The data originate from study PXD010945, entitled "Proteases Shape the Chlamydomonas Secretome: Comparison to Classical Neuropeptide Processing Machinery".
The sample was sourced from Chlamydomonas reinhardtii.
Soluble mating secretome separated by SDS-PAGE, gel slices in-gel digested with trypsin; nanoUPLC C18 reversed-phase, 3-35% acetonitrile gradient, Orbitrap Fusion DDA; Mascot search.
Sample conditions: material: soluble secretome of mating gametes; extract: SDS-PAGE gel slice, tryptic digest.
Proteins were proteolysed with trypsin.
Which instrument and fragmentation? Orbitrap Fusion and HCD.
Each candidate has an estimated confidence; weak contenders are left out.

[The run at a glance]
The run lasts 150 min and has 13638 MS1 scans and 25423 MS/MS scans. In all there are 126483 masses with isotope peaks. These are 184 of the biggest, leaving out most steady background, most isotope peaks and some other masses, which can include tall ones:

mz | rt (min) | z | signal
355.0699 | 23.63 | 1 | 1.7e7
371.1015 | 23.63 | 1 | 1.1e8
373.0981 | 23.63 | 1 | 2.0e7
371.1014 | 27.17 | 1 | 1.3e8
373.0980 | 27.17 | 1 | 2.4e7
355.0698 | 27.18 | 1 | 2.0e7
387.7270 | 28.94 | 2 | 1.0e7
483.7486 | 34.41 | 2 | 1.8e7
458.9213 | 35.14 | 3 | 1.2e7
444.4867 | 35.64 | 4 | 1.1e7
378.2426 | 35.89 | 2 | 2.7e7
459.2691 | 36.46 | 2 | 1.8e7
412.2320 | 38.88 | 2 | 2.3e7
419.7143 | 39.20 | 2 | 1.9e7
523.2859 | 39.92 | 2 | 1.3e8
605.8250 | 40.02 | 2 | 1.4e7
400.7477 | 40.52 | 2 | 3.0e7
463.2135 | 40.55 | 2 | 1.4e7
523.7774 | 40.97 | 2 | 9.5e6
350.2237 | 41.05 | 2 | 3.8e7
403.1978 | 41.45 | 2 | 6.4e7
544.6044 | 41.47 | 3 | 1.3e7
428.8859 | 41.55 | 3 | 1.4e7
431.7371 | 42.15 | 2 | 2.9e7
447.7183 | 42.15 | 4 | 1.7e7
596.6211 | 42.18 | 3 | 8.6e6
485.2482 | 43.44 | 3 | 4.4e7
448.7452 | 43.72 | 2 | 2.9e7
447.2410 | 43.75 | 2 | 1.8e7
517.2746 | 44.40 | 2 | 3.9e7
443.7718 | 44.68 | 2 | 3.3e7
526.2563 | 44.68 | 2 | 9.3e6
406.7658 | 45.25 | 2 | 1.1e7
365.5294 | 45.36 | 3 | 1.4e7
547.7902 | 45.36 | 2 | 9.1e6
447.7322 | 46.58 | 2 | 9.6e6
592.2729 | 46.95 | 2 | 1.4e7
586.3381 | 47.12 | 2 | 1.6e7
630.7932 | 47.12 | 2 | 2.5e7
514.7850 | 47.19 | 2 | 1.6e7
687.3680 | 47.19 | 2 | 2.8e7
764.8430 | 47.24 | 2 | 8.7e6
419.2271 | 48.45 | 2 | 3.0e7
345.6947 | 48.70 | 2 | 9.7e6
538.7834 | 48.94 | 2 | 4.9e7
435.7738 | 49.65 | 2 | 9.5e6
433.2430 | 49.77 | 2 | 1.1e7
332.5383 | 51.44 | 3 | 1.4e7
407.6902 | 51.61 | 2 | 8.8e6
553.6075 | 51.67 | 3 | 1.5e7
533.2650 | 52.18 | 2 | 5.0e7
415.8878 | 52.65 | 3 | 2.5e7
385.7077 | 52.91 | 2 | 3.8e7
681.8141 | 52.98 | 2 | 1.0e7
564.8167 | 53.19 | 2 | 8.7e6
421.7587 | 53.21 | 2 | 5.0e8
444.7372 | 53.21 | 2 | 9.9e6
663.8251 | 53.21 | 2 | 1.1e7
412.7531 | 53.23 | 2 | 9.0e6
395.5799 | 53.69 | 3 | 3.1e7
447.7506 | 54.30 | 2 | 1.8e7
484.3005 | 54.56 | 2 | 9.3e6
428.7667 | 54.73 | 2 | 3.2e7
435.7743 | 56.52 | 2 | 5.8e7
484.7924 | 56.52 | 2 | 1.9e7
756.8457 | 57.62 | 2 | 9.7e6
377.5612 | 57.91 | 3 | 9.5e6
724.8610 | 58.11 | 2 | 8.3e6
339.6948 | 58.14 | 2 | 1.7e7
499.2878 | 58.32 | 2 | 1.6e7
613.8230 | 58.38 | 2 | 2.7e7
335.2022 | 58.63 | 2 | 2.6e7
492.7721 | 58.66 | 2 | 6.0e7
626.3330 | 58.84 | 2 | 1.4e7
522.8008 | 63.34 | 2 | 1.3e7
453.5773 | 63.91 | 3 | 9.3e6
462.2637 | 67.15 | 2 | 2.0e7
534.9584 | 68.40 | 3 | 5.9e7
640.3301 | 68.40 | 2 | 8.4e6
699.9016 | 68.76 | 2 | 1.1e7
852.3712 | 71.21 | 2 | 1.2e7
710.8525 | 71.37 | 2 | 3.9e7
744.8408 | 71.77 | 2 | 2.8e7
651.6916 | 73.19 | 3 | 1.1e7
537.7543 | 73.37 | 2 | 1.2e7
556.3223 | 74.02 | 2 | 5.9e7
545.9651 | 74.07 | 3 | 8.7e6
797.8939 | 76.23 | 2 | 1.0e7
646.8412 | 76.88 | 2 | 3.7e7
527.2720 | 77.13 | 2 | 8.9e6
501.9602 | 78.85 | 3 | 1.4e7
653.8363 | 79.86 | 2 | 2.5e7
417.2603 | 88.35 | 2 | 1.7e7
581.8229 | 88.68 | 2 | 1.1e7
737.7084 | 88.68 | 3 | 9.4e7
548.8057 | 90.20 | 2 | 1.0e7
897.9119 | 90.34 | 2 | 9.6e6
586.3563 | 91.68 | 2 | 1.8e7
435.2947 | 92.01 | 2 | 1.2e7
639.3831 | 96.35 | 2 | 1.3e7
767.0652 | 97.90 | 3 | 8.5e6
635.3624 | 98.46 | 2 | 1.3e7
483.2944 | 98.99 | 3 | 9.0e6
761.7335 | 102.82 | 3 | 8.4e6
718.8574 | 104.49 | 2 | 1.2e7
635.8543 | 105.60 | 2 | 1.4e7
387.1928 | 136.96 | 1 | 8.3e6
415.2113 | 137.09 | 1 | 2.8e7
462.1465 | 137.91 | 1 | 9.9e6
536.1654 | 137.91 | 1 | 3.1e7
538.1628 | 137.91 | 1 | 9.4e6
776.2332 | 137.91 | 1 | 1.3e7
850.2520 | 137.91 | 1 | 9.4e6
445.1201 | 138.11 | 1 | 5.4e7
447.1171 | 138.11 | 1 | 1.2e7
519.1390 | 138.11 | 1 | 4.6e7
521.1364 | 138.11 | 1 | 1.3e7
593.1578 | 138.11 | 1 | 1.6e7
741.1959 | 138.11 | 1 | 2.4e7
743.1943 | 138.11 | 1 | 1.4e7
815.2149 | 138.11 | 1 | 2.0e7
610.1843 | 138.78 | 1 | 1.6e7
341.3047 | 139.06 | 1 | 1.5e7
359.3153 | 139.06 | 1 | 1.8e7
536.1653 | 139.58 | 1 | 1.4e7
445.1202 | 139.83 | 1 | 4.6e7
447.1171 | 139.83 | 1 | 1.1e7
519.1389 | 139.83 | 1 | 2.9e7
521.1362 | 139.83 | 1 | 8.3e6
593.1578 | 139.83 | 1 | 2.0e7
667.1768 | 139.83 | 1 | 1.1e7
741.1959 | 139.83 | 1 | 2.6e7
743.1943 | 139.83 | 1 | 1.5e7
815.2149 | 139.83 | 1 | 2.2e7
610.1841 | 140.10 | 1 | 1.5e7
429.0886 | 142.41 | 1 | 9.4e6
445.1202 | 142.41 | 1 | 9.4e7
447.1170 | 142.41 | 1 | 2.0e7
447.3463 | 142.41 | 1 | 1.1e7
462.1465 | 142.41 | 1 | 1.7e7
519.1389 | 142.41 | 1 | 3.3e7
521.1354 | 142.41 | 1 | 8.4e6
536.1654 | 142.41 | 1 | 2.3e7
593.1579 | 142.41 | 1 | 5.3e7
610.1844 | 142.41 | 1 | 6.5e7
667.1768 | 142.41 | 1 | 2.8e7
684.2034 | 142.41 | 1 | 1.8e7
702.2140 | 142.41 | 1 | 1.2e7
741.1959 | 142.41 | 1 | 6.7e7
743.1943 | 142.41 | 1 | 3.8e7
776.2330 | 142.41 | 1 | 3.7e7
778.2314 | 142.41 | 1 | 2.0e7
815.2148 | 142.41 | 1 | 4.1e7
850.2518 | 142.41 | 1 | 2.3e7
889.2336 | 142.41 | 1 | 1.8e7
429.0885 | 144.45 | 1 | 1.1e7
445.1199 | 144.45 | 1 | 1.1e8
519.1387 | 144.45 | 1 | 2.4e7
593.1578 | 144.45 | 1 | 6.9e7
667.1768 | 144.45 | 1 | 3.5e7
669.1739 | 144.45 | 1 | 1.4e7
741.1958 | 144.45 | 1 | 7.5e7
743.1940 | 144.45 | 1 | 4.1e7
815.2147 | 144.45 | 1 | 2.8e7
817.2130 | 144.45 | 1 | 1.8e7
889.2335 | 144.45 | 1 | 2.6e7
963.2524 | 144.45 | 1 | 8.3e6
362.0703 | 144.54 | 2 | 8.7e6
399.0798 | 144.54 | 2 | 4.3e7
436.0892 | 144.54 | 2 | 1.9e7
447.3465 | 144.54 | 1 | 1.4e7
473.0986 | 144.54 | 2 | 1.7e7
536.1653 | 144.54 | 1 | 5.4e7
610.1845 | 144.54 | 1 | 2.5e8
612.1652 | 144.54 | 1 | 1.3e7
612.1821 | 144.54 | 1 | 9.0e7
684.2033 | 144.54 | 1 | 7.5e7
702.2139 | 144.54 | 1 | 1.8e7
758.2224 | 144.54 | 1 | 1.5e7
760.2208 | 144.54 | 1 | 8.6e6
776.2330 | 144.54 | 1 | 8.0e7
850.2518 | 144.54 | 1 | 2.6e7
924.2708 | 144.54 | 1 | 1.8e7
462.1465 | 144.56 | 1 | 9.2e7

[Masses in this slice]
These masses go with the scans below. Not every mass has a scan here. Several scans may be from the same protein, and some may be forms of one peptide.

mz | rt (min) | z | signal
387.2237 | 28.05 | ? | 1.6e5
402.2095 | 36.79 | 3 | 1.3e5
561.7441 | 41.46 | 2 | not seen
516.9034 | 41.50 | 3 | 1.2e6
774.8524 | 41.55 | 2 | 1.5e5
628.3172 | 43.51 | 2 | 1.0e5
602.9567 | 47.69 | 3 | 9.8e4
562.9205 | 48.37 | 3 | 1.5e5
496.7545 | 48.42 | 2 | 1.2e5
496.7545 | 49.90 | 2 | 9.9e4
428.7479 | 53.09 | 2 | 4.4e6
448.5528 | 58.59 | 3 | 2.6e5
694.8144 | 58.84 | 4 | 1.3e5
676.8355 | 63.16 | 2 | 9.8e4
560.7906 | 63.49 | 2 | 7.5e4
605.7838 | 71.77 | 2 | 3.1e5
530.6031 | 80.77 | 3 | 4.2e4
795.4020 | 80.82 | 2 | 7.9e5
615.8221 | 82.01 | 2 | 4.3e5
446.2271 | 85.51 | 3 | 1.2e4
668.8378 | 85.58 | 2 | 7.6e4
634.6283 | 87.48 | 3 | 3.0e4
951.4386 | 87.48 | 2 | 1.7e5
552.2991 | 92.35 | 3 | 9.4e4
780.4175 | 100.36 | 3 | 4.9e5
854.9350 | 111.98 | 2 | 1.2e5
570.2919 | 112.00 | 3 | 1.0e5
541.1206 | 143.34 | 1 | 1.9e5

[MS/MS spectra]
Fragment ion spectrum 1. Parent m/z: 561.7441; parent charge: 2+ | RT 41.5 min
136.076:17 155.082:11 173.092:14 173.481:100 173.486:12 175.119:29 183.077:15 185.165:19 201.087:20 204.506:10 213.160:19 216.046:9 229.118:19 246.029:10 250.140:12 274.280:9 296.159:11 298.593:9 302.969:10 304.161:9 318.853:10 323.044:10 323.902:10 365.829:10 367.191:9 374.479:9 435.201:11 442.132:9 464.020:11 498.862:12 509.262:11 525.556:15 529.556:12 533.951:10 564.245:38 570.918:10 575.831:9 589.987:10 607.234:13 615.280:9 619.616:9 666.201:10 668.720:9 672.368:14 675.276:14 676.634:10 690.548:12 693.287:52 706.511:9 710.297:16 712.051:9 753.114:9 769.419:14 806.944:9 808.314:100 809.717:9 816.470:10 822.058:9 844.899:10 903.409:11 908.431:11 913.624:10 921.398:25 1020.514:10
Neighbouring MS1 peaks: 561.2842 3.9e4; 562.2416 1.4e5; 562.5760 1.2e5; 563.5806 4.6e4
Best hit: EAIDEEMER isolated at M+1, 99%
From: pyruvate dehydrogenase (acetyl-transferring) (CHLRE_03g194200v5, A0A2K3DYL5)
Annotation:
175.12	y1
304.16	y2
435.20	y3
564.25	y4
693.29	y5
808.31	y6
921.40	y7
201.09	b2
675.28	y5-18
183.08	b2-18
296.16	b3-18
173.09	a2

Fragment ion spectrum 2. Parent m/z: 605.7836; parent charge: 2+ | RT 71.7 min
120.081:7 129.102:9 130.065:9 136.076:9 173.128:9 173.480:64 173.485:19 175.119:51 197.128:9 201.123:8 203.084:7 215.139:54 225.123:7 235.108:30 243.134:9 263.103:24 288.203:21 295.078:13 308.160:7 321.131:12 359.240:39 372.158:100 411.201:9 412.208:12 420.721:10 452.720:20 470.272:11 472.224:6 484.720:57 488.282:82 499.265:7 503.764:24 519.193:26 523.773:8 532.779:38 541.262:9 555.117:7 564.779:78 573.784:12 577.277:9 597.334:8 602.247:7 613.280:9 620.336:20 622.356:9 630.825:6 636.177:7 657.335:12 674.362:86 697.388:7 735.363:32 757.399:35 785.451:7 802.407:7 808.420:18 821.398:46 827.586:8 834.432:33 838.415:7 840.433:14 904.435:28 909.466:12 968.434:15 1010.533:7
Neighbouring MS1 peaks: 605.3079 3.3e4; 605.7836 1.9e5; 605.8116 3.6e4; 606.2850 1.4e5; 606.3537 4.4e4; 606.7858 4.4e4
Best hit: EIM(+15.99)M(+15.99)WEALR, 99%
From: pyruvate dehydrogenase (acetyl-transferring) (CHLRE_03g194200v5, A0A2K3DYL5)
Annotation:
175.12	y1
288.20	y2
359.24	y3
488.28	y4
674.36	y5
821.40	y6
411.20	y6^2
968.43	y7
484.72	y7^2
541.26	y8^2
243.13	b2
470.27	y4-18
657.34	y5-17
757.40	y6-64
904.44	y7-64
452.72	y7-64^2
225.12	b2-18
372.16	b3-18
519.19	b4-18
215.14	a2
573.78	p-64^2
295.08	int(M(+15.99)M(+15.99))

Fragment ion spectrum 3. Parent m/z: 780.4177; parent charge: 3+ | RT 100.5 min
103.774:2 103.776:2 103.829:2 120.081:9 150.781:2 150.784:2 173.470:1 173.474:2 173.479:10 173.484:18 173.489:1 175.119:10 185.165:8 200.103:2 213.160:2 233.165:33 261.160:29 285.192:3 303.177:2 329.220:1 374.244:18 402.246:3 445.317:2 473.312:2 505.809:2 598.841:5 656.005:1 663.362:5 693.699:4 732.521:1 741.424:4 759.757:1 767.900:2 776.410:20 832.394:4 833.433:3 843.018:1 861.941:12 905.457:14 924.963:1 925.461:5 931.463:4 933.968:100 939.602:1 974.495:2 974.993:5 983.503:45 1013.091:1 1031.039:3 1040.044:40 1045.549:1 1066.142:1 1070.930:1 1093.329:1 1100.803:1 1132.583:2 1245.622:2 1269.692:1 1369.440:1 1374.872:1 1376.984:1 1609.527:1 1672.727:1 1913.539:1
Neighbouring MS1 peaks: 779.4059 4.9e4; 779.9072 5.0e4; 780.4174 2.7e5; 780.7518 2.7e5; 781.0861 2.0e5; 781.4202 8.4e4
Best hit: FILVGSGNPEEGELRPQLLDR, 99%
From: Magnesium-chelatase subunit ChlI, chloroplastic (CHLI, Q94FT3)
Annotation:
175.12	y1
741.42	y6
505.81	y8^2
598.84	y10^2
663.36	y11^2
776.41	y13^2
833.43	y14^2
861.94	y15^2
905.46	y16^2
933.97	y17^2
983.50	y18^2
656.01	y18^3
1040.04	y19^2
693.70	y19^3
261.16	b2
374.24	b3
473.31	b4
767.90	y13-17^2
924.96	y17-18^2
925.46	y17-17^2
974.50	y18-18^2
974.99	y18-17^2
1031.04	y19-18^2
233.17	a2
445.32	a4
185.17	int(LV-28)
213.16	int(LV)
120.08	immonium F

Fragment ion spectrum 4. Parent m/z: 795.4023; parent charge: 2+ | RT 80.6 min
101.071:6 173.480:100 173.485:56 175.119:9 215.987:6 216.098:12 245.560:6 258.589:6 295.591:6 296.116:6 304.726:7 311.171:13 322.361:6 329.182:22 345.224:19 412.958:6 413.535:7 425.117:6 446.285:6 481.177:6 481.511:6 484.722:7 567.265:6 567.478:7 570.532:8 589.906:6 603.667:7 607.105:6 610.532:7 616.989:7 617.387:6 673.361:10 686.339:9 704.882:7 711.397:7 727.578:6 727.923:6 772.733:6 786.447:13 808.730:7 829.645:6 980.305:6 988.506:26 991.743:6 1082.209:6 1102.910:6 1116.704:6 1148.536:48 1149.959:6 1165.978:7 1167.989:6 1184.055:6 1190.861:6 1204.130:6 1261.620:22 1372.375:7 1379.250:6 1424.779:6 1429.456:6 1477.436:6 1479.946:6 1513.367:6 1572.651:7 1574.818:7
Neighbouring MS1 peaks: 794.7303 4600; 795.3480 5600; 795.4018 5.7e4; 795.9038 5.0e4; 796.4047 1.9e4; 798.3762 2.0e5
Best hit: ISQIC(+57.02)SDLNVDGIR, 99%
From: Magnesium-chelatase subunit ChlI, chloroplastic (CHLI, Q94FT3)
Annotation:
175.12	y1
345.22	y3
673.36	y6
786.45	y7
988.51	y9
1148.54	y10
1261.62	y11
329.18	b3
686.34	y12-18^2
311.17	b3-18
101.07	immonium Q

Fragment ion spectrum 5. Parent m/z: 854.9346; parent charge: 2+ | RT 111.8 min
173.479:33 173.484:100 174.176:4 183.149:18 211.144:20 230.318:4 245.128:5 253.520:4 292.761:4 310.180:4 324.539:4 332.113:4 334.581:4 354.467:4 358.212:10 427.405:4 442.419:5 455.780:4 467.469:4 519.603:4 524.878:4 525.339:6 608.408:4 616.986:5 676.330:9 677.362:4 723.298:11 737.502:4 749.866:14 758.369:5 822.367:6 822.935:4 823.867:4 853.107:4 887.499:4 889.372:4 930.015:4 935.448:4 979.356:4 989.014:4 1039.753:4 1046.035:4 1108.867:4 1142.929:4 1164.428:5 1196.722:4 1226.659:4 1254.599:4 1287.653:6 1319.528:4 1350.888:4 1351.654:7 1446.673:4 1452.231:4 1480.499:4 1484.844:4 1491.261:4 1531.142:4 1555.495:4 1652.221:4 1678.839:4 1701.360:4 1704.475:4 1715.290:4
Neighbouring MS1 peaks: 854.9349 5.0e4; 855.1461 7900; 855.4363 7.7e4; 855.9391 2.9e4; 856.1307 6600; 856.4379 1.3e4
Best hit: PIFPFTAIVGQDEM(+15.99)K, 85%
From: Magnesium-chelatase subunit ChlI, chloroplastic (CHLI, Q94FT3)
Annotation:
723.30	y6
822.37	y7
935.45	y8
1254.60	y11
1351.65	y12
676.33	y12^2
749.87	y13^2
211.14	b2
358.21	b3
887.50	b8
758.37	y7-64
1287.65	y12-64
183.15	a2
822.94	p-64^2

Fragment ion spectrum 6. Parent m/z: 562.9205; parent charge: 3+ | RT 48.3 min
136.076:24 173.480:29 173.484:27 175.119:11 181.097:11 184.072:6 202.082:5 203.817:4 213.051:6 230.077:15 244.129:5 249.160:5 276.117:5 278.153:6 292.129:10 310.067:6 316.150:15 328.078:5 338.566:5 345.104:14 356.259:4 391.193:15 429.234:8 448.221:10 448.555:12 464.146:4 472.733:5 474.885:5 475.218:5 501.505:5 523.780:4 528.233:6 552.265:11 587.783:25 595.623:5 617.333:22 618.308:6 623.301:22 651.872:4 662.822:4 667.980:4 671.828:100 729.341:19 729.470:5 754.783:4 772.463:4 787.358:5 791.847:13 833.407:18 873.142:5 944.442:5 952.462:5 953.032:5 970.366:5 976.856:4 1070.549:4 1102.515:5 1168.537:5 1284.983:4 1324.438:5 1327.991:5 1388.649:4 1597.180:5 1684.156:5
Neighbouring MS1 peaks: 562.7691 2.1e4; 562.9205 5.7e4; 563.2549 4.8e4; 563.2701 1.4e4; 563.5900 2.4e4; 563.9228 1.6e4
Best hit: NDDPAAASRPWDTDR, 99%
From: 3-oxoacyl-[acyl-carrier-protein] synthase (CHLRE_07g335300v5, A8JCK1)
Annotation:
175.12	y1
391.19	y3
552.27	y9^2
587.78	y10^2
623.30	y11^2
671.83	y12^2
448.22	y12^3
729.34	y13^2
230.08	b2
345.10	b3
662.82	y12-18^2
213.05	b2-17
328.08	b3-17
202.08	a2
448.56	y12^3 isotope

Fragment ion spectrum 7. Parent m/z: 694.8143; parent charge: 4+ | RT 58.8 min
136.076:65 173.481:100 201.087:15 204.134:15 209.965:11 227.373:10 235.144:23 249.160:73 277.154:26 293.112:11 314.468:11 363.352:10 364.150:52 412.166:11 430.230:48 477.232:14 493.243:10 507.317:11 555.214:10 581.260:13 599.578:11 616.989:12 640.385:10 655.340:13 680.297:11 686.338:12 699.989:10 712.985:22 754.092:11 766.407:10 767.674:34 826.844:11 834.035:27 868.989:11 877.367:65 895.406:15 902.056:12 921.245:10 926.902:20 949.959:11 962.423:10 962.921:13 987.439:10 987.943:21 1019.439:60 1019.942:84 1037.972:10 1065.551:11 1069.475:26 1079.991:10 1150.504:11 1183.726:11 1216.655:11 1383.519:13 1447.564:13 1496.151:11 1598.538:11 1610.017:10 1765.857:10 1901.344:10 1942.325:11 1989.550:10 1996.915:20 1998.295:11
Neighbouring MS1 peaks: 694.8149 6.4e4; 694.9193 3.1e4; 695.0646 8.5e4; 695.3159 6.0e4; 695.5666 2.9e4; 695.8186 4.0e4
Best hit: IYAEYVGGAVTC(+57.02)DAHHM(+15.99)TEPQPEGK, 90%
From: 3-oxoacyl-[acyl-carrier-protein] synthase (CHLRE_07g335300v5, A8JCK1)
Annotation:
204.13	y2
430.23	y4
655.34	y6
826.84	y14^2
877.37	y15^2
926.90	y16^2
962.42	y17^2
1019.44	y19^2
712.99	y20^3
1150.50	y21^2
834.04	y23^3
277.15	b2
477.23	b4
987.44	y19-64^2
249.16	a2
364.15	int(YAE)
136.08	immonium Y
962.92	y17^2 isotope
987.94	y19-64^2 isotope
1019.94	y19^2 isotope

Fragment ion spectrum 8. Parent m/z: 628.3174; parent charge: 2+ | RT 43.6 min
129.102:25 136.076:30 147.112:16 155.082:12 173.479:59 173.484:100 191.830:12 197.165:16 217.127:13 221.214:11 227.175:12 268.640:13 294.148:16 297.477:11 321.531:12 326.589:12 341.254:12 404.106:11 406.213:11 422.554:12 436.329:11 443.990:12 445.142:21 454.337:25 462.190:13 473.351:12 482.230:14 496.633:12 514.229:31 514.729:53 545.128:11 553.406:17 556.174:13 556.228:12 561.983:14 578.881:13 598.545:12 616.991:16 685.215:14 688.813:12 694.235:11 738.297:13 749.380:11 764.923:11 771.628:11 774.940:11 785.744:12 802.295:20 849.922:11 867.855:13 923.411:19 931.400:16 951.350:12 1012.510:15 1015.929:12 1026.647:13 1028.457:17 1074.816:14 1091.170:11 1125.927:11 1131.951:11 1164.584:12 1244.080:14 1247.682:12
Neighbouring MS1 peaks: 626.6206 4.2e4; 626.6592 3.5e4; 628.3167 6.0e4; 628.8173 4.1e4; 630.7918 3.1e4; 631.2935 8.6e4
Best hit: KVIIVEEC(+47.98)M(+15.99)K, 90%
From: pyruvate dehydrogenase (acetyl-transferring) (CHLRE_03g194200v5, A0A2K3DYL5)
Annotation:
147.11	y1
294.15	y2
445.14	y3
802.30	y6
1028.46	y8
514.73	y8^2
341.25	b3
454.34	b4
553.41	b5
129.10	y1-18
556.17	y4-18
685.22	y5-18
738.30	y6-64
436.33	b4-18

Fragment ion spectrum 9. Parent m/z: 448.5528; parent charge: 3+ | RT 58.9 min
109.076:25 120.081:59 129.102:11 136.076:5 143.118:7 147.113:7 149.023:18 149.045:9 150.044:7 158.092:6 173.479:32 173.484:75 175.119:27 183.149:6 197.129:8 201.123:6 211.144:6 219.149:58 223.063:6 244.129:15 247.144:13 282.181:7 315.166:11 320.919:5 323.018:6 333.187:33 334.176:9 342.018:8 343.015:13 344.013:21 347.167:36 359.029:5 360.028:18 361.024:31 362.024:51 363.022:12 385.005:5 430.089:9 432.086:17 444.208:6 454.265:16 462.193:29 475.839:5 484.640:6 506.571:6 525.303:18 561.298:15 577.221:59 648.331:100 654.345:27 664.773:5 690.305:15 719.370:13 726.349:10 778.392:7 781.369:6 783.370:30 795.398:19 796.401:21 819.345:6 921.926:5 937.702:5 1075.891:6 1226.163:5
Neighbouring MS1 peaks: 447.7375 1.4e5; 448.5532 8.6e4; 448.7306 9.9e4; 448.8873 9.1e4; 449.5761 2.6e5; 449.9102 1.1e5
Best hit: KDPLAEIDDGDR, 99%
From: Magnesium-chelatase subunit ChlI, chloroplastic (CHLI, Q94FT3)
Annotation:
175.12	y1
347.17	y3
462.19	y4
577.22	y5
690.31	y6
819.35	y7
244.13	b2
454.27	b4
525.30	b5
654.35	b6
158.09	y1-17
282.18	int(PLA)
Likely co-fragmented peptide: VFSLDTGR (2+, m/z 447.74): b2 247.14, y3 333.19, b3 334.18, y5 561.30, y6 648.33, y7 795.40

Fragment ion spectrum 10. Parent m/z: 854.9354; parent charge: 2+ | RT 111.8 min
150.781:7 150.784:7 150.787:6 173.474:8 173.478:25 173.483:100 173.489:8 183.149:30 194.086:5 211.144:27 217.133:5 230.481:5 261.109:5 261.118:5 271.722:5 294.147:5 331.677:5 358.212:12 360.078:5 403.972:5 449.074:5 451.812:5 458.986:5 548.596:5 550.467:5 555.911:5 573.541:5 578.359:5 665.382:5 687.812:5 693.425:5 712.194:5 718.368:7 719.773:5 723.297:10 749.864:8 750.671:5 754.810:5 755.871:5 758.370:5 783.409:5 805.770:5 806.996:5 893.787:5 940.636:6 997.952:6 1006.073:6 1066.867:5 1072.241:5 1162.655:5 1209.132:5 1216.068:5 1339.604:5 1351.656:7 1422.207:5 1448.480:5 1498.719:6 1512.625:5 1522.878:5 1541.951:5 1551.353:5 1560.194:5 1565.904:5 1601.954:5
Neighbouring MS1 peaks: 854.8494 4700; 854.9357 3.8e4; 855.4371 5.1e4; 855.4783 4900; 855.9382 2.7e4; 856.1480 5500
The same precursor as scan 5 and at about the same time. Recurring here: that scan's b2, b3, y6, y12 and y13^2.
Best hit: PIFPFTAIVGQDEM(+15.99)K, 50%
From: Magnesium-chelatase subunit ChlI, chloroplastic (CHLI, Q94FT3), if the peptide is right
Annotation:
294.15	y2
723.30	y6
1351.66	y12
1498.72	y13
749.86	y13^2
211.14	b2
358.21	b3
758.37	y7-64
183.15	a2

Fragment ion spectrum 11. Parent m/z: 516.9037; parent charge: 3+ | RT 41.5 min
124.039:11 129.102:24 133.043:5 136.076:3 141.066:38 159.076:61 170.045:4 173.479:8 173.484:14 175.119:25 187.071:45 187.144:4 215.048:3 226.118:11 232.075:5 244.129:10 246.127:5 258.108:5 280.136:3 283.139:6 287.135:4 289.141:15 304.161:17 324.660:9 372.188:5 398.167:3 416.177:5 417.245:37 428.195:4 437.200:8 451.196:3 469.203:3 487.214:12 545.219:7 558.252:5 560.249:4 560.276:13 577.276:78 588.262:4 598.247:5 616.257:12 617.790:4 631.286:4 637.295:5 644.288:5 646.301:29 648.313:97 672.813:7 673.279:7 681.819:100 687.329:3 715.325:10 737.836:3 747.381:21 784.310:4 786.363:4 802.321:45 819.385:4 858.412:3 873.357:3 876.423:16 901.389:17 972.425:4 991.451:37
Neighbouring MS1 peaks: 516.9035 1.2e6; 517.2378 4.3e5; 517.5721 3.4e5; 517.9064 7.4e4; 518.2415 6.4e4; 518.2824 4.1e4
Best hit: GEAGDKDEVAC(+57.02)LER, 99%
From: pyruvate dehydrogenase (acetyl-transferring) (CHLRE_03g194200v5, A0A2K3DYL5)
Annotation:
175.12	y1
304.16	y2
417.25	y3
577.28	y4
289.14	y4^2
648.31	y5
324.66	y5^2
747.38	y6
876.42	y7
991.45	y8
560.28	y9^2
617.79	y10^2
646.30	y11^2
681.82	y12^2
187.07	b2
258.11	b3
558.25	b6
673.28	b7
802.32	b8
901.39	b9
451.20	b9^2
972.43	b10
287.14	y2-17
560.25	y4-17
280.14	y4-18^2
631.29	y5-17
858.41	y7-18
637.30	y11-18^2
672.81	y12-18^2
784.31	b8-18
159.08	a2
232.08	int(AC(+57.02))
244.13	int(DK)
372.19	int(AGDK)
416.18	int(GDKD)
133.04	immonium C(cam)

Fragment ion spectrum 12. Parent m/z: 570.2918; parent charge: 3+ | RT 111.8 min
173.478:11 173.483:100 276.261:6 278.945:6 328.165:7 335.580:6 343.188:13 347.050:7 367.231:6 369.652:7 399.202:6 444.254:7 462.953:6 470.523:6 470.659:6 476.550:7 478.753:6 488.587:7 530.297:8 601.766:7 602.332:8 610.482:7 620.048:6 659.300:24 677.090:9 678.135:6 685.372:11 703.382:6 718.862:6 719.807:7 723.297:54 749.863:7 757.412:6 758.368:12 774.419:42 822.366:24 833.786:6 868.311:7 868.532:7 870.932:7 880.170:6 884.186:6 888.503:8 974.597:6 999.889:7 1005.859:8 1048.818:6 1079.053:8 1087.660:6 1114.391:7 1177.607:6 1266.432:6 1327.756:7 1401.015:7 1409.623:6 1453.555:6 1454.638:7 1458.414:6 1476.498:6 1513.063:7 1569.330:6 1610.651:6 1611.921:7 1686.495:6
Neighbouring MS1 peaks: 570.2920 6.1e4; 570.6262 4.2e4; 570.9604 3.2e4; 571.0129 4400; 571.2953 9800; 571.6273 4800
Same neutral mass as scan 5, at another charge and at about the same time. Shared peaks include that scan's y6, y7 and y13^2.
Best hit: PIFPFTAIVGQDEM(+15.99)K, 90%
From: Magnesium-chelatase subunit ChlI, chloroplastic (CHLI, Q94FT3)
Annotation:
723.30	y6
822.37	y7
749.86	y13^2
602.33	b5
703.38	b6
774.42	b7
659.30	y6-64
758.37	y7-64
685.37	b6-18
530.30	int(PFTAI)

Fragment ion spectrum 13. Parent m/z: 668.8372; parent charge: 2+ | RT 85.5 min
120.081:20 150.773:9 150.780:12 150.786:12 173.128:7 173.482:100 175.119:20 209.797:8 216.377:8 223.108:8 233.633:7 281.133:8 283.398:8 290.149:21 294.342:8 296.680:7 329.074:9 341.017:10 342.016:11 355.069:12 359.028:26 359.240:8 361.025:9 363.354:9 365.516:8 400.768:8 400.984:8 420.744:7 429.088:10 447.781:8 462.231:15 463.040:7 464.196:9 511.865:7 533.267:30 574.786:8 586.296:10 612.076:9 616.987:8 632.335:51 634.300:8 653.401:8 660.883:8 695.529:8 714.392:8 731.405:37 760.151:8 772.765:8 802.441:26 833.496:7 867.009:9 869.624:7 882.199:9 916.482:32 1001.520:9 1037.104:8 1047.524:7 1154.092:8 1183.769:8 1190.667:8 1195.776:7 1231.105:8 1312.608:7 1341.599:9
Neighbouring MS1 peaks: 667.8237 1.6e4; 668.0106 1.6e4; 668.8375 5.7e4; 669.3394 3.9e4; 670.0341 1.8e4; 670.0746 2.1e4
Best hit: AAFMNAVVAATDR, 99%
From: Pyrroline-5-carboxylate reductase (CHLRE_03g154550v5, A8J7M2)
Annotation:
175.12	y1
462.23	y4
533.27	y5
632.34	y6
731.41	y7
802.44	y8
916.48	y9
290.15	b3
1047.52	b11
464.20	int(AFMN)
120.08	immonium F

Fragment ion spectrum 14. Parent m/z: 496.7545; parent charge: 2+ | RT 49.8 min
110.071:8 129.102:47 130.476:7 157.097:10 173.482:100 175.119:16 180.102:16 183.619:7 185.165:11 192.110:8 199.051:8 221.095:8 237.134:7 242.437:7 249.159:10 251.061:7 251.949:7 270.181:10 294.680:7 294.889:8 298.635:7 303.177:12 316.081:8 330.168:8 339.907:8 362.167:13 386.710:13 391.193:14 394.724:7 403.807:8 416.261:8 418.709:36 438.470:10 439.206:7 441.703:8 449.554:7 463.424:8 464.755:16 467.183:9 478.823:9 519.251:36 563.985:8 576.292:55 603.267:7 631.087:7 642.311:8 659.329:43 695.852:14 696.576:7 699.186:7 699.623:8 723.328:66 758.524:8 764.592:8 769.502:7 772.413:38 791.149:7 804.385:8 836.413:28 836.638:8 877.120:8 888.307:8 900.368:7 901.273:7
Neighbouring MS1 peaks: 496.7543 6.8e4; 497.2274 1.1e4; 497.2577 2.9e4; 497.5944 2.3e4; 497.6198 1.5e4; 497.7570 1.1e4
Best hit: GVIM(+15.99)C(+57.02)LQR, 99%
From: 3-oxoacyl-[acyl-carrier-protein] synthase (CHLRE_07g335300v5, A8JCK1)
Annotation:
175.12	y1
303.18	y2
416.26	y3
576.29	y4
723.33	y5
362.17	y5^2
836.41	y6
418.71	y6^2
157.10	b2
270.18	b3
659.33	y5-64
330.17	y5-64^2
772.41	y6-64
386.71	y6-64^2
129.10	a2
464.76	p-64^2

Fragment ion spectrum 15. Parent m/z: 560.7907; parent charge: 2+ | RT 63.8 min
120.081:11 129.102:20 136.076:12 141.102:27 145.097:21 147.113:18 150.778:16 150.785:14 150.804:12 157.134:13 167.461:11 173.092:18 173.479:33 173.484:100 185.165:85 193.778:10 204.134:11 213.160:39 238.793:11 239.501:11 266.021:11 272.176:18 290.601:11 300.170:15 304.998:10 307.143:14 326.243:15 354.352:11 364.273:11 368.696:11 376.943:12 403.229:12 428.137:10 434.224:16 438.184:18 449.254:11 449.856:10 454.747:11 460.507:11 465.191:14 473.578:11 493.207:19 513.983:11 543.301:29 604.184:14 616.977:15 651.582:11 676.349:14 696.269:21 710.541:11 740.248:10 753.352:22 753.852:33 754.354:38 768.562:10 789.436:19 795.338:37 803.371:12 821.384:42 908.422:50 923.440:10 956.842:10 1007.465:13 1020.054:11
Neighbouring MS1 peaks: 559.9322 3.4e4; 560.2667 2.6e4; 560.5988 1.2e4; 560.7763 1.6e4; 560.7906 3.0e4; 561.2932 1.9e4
Best hit: VIIVEEC(+57.02)MK, 99%
From: pyruvate dehydrogenase (acetyl-transferring) (CHLRE_03g194200v5, A0A2K3DYL5)
Annotation:
147.11	y1
438.18	y3
696.27	y5
795.34	y6
908.42	y7
213.16	b2
326.24	b3
129.10	y1-18
185.17	a2

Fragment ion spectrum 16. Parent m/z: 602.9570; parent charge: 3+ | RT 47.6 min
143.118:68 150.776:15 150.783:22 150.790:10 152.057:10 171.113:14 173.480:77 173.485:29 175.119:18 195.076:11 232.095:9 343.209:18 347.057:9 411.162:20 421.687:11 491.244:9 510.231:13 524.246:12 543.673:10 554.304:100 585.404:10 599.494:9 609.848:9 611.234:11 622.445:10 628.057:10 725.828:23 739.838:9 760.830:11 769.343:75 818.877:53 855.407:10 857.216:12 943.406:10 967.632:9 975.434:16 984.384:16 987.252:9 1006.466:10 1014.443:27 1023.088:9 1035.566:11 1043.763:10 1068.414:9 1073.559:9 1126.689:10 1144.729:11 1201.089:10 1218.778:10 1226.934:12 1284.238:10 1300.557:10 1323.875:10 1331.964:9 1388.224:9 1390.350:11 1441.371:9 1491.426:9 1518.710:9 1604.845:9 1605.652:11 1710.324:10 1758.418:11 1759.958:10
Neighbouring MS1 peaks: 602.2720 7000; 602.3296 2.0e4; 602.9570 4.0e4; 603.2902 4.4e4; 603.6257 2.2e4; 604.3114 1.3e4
Best hit: GLVSGEHIAC(+57.02)NDPNPAR, 99%
From: Pyrroline-5-carboxylate reductase (CHLRE_03g154550v5, A8J7M2)
Annotation:
175.12	y1
343.21	y3
554.30	y5
943.41	y8
1014.44	y9
725.83	y13^2
769.34	y14^2
818.88	y15^2
171.11	b2
760.83	y14-17^2
143.12	a2
411.16	int(SGEH)

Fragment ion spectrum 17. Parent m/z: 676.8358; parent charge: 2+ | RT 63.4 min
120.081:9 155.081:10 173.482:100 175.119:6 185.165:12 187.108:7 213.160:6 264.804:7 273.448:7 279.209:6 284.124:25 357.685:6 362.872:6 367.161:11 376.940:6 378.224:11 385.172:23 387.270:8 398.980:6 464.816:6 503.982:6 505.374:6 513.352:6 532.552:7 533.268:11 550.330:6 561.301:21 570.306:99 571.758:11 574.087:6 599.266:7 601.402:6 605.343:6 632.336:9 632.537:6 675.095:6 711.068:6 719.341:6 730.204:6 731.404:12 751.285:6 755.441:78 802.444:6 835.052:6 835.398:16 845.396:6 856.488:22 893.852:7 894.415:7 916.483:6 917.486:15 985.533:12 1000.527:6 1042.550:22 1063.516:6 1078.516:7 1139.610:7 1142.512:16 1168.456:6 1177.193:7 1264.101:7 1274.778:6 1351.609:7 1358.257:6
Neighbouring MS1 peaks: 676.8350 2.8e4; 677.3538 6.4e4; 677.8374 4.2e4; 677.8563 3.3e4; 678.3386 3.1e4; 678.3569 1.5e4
Compared with scan 13, this peptide measures about 16.00 Da heavier. Shared peaks include that scan's y1, y5, y6, y7, y8 and y9. Moved by the same mass: that scan's b11 to 1063.52.
Best hit: AAFM(+15.99)NAVVAATDR, 90%
From: Pyrroline-5-carboxylate reductase (CHLRE_03g154550v5, A8J7M2)
Annotation:
175.12	y1
533.27	y5
632.34	y6
731.40	y7
802.44	y8
916.48	y9
1063.52	b11
120.08	immonium F
Likely co-fragmented peptide: VDPGETPEAALVR (2+, m/z 677.35): y3 387.27, b6 599.27, y7 755.44, y8 856.49, y9 985.53, y10 1042.55, y11 1139.61

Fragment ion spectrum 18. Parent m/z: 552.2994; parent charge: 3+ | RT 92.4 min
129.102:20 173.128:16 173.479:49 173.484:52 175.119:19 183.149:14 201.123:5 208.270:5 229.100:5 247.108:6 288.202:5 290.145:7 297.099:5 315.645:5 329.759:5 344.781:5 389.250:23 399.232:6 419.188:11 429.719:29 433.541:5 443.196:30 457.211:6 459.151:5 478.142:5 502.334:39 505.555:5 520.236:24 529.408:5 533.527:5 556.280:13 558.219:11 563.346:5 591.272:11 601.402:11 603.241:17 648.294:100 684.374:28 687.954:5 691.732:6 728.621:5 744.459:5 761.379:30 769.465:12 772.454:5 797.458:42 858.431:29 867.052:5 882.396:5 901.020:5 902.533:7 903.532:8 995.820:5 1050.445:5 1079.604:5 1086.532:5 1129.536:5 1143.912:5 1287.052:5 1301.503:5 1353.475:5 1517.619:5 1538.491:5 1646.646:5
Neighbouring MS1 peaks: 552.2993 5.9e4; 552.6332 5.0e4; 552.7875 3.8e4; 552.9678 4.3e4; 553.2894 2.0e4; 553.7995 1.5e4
Best hit: KIPMVDLPLGATEDR, 99%
From: Magnesium-chelatase subunit ChlI, chloroplastic (CHLI, Q94FT3)
Annotation:
175.12	y1
290.15	y2
419.19	y3
520.24	y4
591.27	y5
648.29	y6
761.38	y7
858.43	y8
429.72	y8^2
1086.53	y10
684.37	b6
797.46	b7
399.23	b7^2
315.65	y6-18^2
769.47	a7
229.10	int(PM)
443.20	int(PMVD)
556.28	int(PMVDL)

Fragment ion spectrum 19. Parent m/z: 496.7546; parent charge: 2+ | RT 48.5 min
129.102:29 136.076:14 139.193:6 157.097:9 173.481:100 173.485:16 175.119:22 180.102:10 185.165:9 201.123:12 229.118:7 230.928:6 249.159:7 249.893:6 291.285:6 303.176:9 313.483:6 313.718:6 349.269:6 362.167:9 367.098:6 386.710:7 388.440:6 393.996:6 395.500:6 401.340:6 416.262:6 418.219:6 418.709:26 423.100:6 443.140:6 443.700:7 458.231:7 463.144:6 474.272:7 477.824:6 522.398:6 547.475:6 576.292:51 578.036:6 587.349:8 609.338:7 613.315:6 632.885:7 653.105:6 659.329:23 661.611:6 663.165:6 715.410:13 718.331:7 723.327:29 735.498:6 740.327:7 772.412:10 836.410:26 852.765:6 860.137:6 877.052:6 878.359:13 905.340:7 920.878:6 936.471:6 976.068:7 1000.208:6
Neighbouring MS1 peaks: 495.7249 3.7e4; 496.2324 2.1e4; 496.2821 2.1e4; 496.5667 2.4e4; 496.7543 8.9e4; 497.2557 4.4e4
Same precursor as scan 14. Shared peaks include scan 14's y1, y2, y3, y4, y5, y5^2, y6 and y6^2.
Best hit: GVIM(+15.99)C(+57.02)LQR, 99%
From: 3-oxoacyl-[acyl-carrier-protein] synthase (CHLRE_07g335300v5, A8JCK1)
Annotation:
175.12	y1
303.18	y2
416.26	y3
576.29	y4
723.33	y5
362.17	y5^2
836.41	y6
418.71	y6^2
157.10	b2
659.33	y5-64
772.41	y6-64
386.71	y6-64^2
129.10	a2

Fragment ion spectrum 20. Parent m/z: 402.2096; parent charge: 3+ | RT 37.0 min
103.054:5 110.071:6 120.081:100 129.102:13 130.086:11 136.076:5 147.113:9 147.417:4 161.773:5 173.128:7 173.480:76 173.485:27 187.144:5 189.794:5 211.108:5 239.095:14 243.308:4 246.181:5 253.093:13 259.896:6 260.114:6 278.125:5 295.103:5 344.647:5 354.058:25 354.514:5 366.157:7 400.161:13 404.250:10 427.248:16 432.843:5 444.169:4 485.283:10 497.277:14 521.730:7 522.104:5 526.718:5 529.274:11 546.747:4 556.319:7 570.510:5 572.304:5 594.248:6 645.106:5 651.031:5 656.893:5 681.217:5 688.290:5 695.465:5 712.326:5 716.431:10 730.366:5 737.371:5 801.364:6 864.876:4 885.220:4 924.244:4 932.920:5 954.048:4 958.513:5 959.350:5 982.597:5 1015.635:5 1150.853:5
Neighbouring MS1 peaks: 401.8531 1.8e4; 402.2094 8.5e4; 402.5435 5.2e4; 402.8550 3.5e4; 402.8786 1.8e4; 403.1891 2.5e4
Best hit: FGM(+15.99)HAQIGTVK, 99%
From: Magnesium-chelatase subunit ChlI, chloroplastic (CHLI, Q94FT3)
Annotation:
147.11	y1
246.18	y2
404.25	y4
716.43	y7
427.25	y8^2
529.27	y10^2
688.29	b6
344.65	b6^2
801.36	b7
129.10	y1-18
130.09	y1-17
497.28	y10-64^2
737.37	b7-64
110.07	immonium H
120.08	immonium F

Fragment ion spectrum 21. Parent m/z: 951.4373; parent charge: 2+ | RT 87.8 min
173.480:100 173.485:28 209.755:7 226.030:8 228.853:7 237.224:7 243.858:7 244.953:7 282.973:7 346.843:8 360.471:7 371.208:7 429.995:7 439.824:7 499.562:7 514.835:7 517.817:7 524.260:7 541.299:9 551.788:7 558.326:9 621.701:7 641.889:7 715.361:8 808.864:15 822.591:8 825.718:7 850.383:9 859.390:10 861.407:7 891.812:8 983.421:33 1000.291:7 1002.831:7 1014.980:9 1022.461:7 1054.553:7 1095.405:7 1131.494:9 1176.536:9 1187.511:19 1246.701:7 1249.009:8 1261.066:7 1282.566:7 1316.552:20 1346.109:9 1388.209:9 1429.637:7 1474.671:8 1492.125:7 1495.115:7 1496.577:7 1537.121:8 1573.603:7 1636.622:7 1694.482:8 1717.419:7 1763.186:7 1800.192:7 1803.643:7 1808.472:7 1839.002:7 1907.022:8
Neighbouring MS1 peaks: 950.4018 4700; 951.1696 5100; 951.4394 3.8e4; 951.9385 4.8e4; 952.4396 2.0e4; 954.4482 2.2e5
Best hit: SGITNIEGFPC(+57.02)ADYTTR, 90%
From: 3-oxoacyl-[acyl-carrier-protein] synthase (CHLRE_07g335300v5, A8JCK1)
Annotation:
983.42	y8
1187.51	y10
1316.55	y11
1429.64	y12
715.36	b7
1176.54	b11

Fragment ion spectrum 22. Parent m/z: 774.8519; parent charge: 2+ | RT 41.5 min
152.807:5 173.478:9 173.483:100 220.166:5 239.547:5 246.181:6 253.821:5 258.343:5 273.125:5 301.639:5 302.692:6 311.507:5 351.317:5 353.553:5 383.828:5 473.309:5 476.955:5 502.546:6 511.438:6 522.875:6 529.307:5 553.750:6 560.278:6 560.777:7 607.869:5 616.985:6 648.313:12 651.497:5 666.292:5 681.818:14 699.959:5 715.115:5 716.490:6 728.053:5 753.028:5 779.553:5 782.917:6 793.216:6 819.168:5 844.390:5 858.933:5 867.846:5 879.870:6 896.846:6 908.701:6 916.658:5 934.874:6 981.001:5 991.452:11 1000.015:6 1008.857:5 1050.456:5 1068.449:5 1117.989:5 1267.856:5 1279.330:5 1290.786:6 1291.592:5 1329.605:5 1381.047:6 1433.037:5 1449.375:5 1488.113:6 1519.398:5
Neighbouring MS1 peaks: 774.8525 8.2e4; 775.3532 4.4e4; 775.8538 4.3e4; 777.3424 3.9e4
The same neutral mass as scan 11, in a different charge state and at about the same time. Recurring here: that scan's y5, y8, y9^2 and y12^2.
Best hit: GEAGDKDEVAC(+57.02)LER, 90%
From: pyruvate dehydrogenase (acetyl-transferring) (CHLRE_03g194200v5, A0A2K3DYL5)
Annotation:
648.31	y5
991.45	y8
560.28	y9^2
1291.59	y11
681.82	y12^2
560.78	y9^2 isotope

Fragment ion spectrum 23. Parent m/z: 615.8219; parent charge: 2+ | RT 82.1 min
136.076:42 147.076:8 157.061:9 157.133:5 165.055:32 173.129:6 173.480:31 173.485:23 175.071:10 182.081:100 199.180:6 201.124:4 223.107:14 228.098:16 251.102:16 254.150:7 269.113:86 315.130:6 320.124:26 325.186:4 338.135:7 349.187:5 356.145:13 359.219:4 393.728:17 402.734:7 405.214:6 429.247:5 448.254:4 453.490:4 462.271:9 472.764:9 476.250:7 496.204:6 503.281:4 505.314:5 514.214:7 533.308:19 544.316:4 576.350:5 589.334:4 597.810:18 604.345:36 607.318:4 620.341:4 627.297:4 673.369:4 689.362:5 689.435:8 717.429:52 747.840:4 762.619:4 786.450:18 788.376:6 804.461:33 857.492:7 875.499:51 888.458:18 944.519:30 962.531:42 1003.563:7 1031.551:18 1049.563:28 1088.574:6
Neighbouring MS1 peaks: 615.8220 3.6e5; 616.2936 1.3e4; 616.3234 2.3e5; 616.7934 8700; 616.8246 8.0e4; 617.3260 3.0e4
Best hit: unassigned

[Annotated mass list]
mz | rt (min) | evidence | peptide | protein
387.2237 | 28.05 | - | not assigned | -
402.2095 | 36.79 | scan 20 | FGM(+15.99)HAQIGTVK | CHLI
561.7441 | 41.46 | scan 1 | EAIDEEMER isolated at M+1 | pyruvate dehydrogenase (acetyl-transferring) (A0A2K3DYL5)
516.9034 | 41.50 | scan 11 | GEAGDKDEVAC(+57.02)LER | pyruvate dehydrogenase (acetyl-transferring) (A0A2K3DYL5)
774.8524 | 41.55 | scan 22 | GEAGDKDEVAC(+57.02)LER | pyruvate dehydrogenase (acetyl-transferring) (A0A2K3DYL5)
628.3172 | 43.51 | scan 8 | KVIIVEEC(+47.98)M(+15.99)K | pyruvate dehydrogenase (acetyl-transferring) (A0A2K3DYL5)
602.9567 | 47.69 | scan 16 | GLVSGEHIAC(+57.02)NDPNPAR | Pyrroline-5-carboxylate reductase (A8J7M2)
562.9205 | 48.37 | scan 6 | NDDPAAASRPWDTDR | 3-oxoacyl-[acyl-carrier-protein] synthase (A8JCK1)
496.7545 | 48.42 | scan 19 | GVIM(+15.99)C(+57.02)LQR | 3-oxoacyl-[acyl-carrier-protein] synthase (A8JCK1)
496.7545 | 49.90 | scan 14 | GVIM(+15.99)C(+57.02)LQR | 3-oxoacyl-[acyl-carrier-protein] synthase (A8JCK1)
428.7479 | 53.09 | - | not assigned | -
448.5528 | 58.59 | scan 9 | KDPLAEIDDGDR | CHLI
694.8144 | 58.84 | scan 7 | IYAEYVGGAVTC(+57.02)DAHHM(+15.99)TEPQPEGK | 3-oxoacyl-[acyl-carrier-protein] synthase (A8JCK1)
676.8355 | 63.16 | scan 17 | AAFM(+15.99)NAVVAATDR | Pyrroline-5-carboxylate reductase (A8J7M2)
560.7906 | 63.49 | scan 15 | VIIVEEC(+57.02)MK | pyruvate dehydrogenase (acetyl-transferring) (A0A2K3DYL5)
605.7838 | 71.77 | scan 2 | EIM(+15.99)M(+15.99)WEALR | pyruvate dehydrogenase (acetyl-transferring) (A0A2K3DYL5)
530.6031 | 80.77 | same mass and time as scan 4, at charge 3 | ISQIC(+57.02)SDLNVDGIR | CHLI
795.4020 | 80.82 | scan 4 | ISQIC(+57.02)SDLNVDGIR | CHLI
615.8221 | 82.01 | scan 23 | not assigned | -
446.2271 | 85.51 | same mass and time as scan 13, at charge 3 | AAFMNAVVAATDR | Pyrroline-5-carboxylate reductase (A8J7M2)
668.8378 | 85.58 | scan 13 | AAFMNAVVAATDR | Pyrroline-5-carboxylate reductase (A8J7M2)
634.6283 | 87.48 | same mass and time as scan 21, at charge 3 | SGITNIEGFPC(+57.02)ADYTTR | 3-oxoacyl-[acyl-carrier-protein] synthase (A8JCK1)
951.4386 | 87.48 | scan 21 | SGITNIEGFPC(+57.02)ADYTTR | 3-oxoacyl-[acyl-carrier-protein] synthase (A8JCK1)
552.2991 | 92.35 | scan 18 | KIPMVDLPLGATEDR | CHLI
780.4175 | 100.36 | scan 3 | FILVGSGNPEEGELRPQLLDR | CHLI
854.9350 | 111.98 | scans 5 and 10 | PIFPFTAIVGQDEM(+15.99)K | CHLI
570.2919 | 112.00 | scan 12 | PIFPFTAIVGQDEM(+15.99)K | CHLI
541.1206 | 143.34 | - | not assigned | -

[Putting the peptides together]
- Scans 1, 2, 8, 11, 15 and 22: 5 peptides of pyruvate dehydrogenase (acetyl-transferring) (CHLRE_03g194200v5, A0A2K3DYL5). These scans cover residues 42-59, 220-233 and 294-303 of its 370 residues.
- Scans 3, 4, 5, 9, 12, 18 and 20: 6 peptides of Magnesium-chelatase subunit ChlI, chloroplastic (CHLI, Q94FT3). These scans cover residues 77-91, 168-182, 253-284, 341-354 and 394-405 of its 417 residues. Scan 10 may belong here too.
- Scans 6, 7, 14, 19 and 21: 4 peptides of 3-oxoacyl-[acyl-carrier-protein] synthase (CHLRE_07g335300v5, A8JCK1). These scans cover residues 74-90, 259-273 and 300-332 of its 459 residues.
- Scans 13, 16 and 17: 2 peptides of Pyrroline-5-carboxylate reductase (CHLRE_03g154550v5, A8J7M2). These scans cover residues 104-120 and 328-340 of its 347 residues.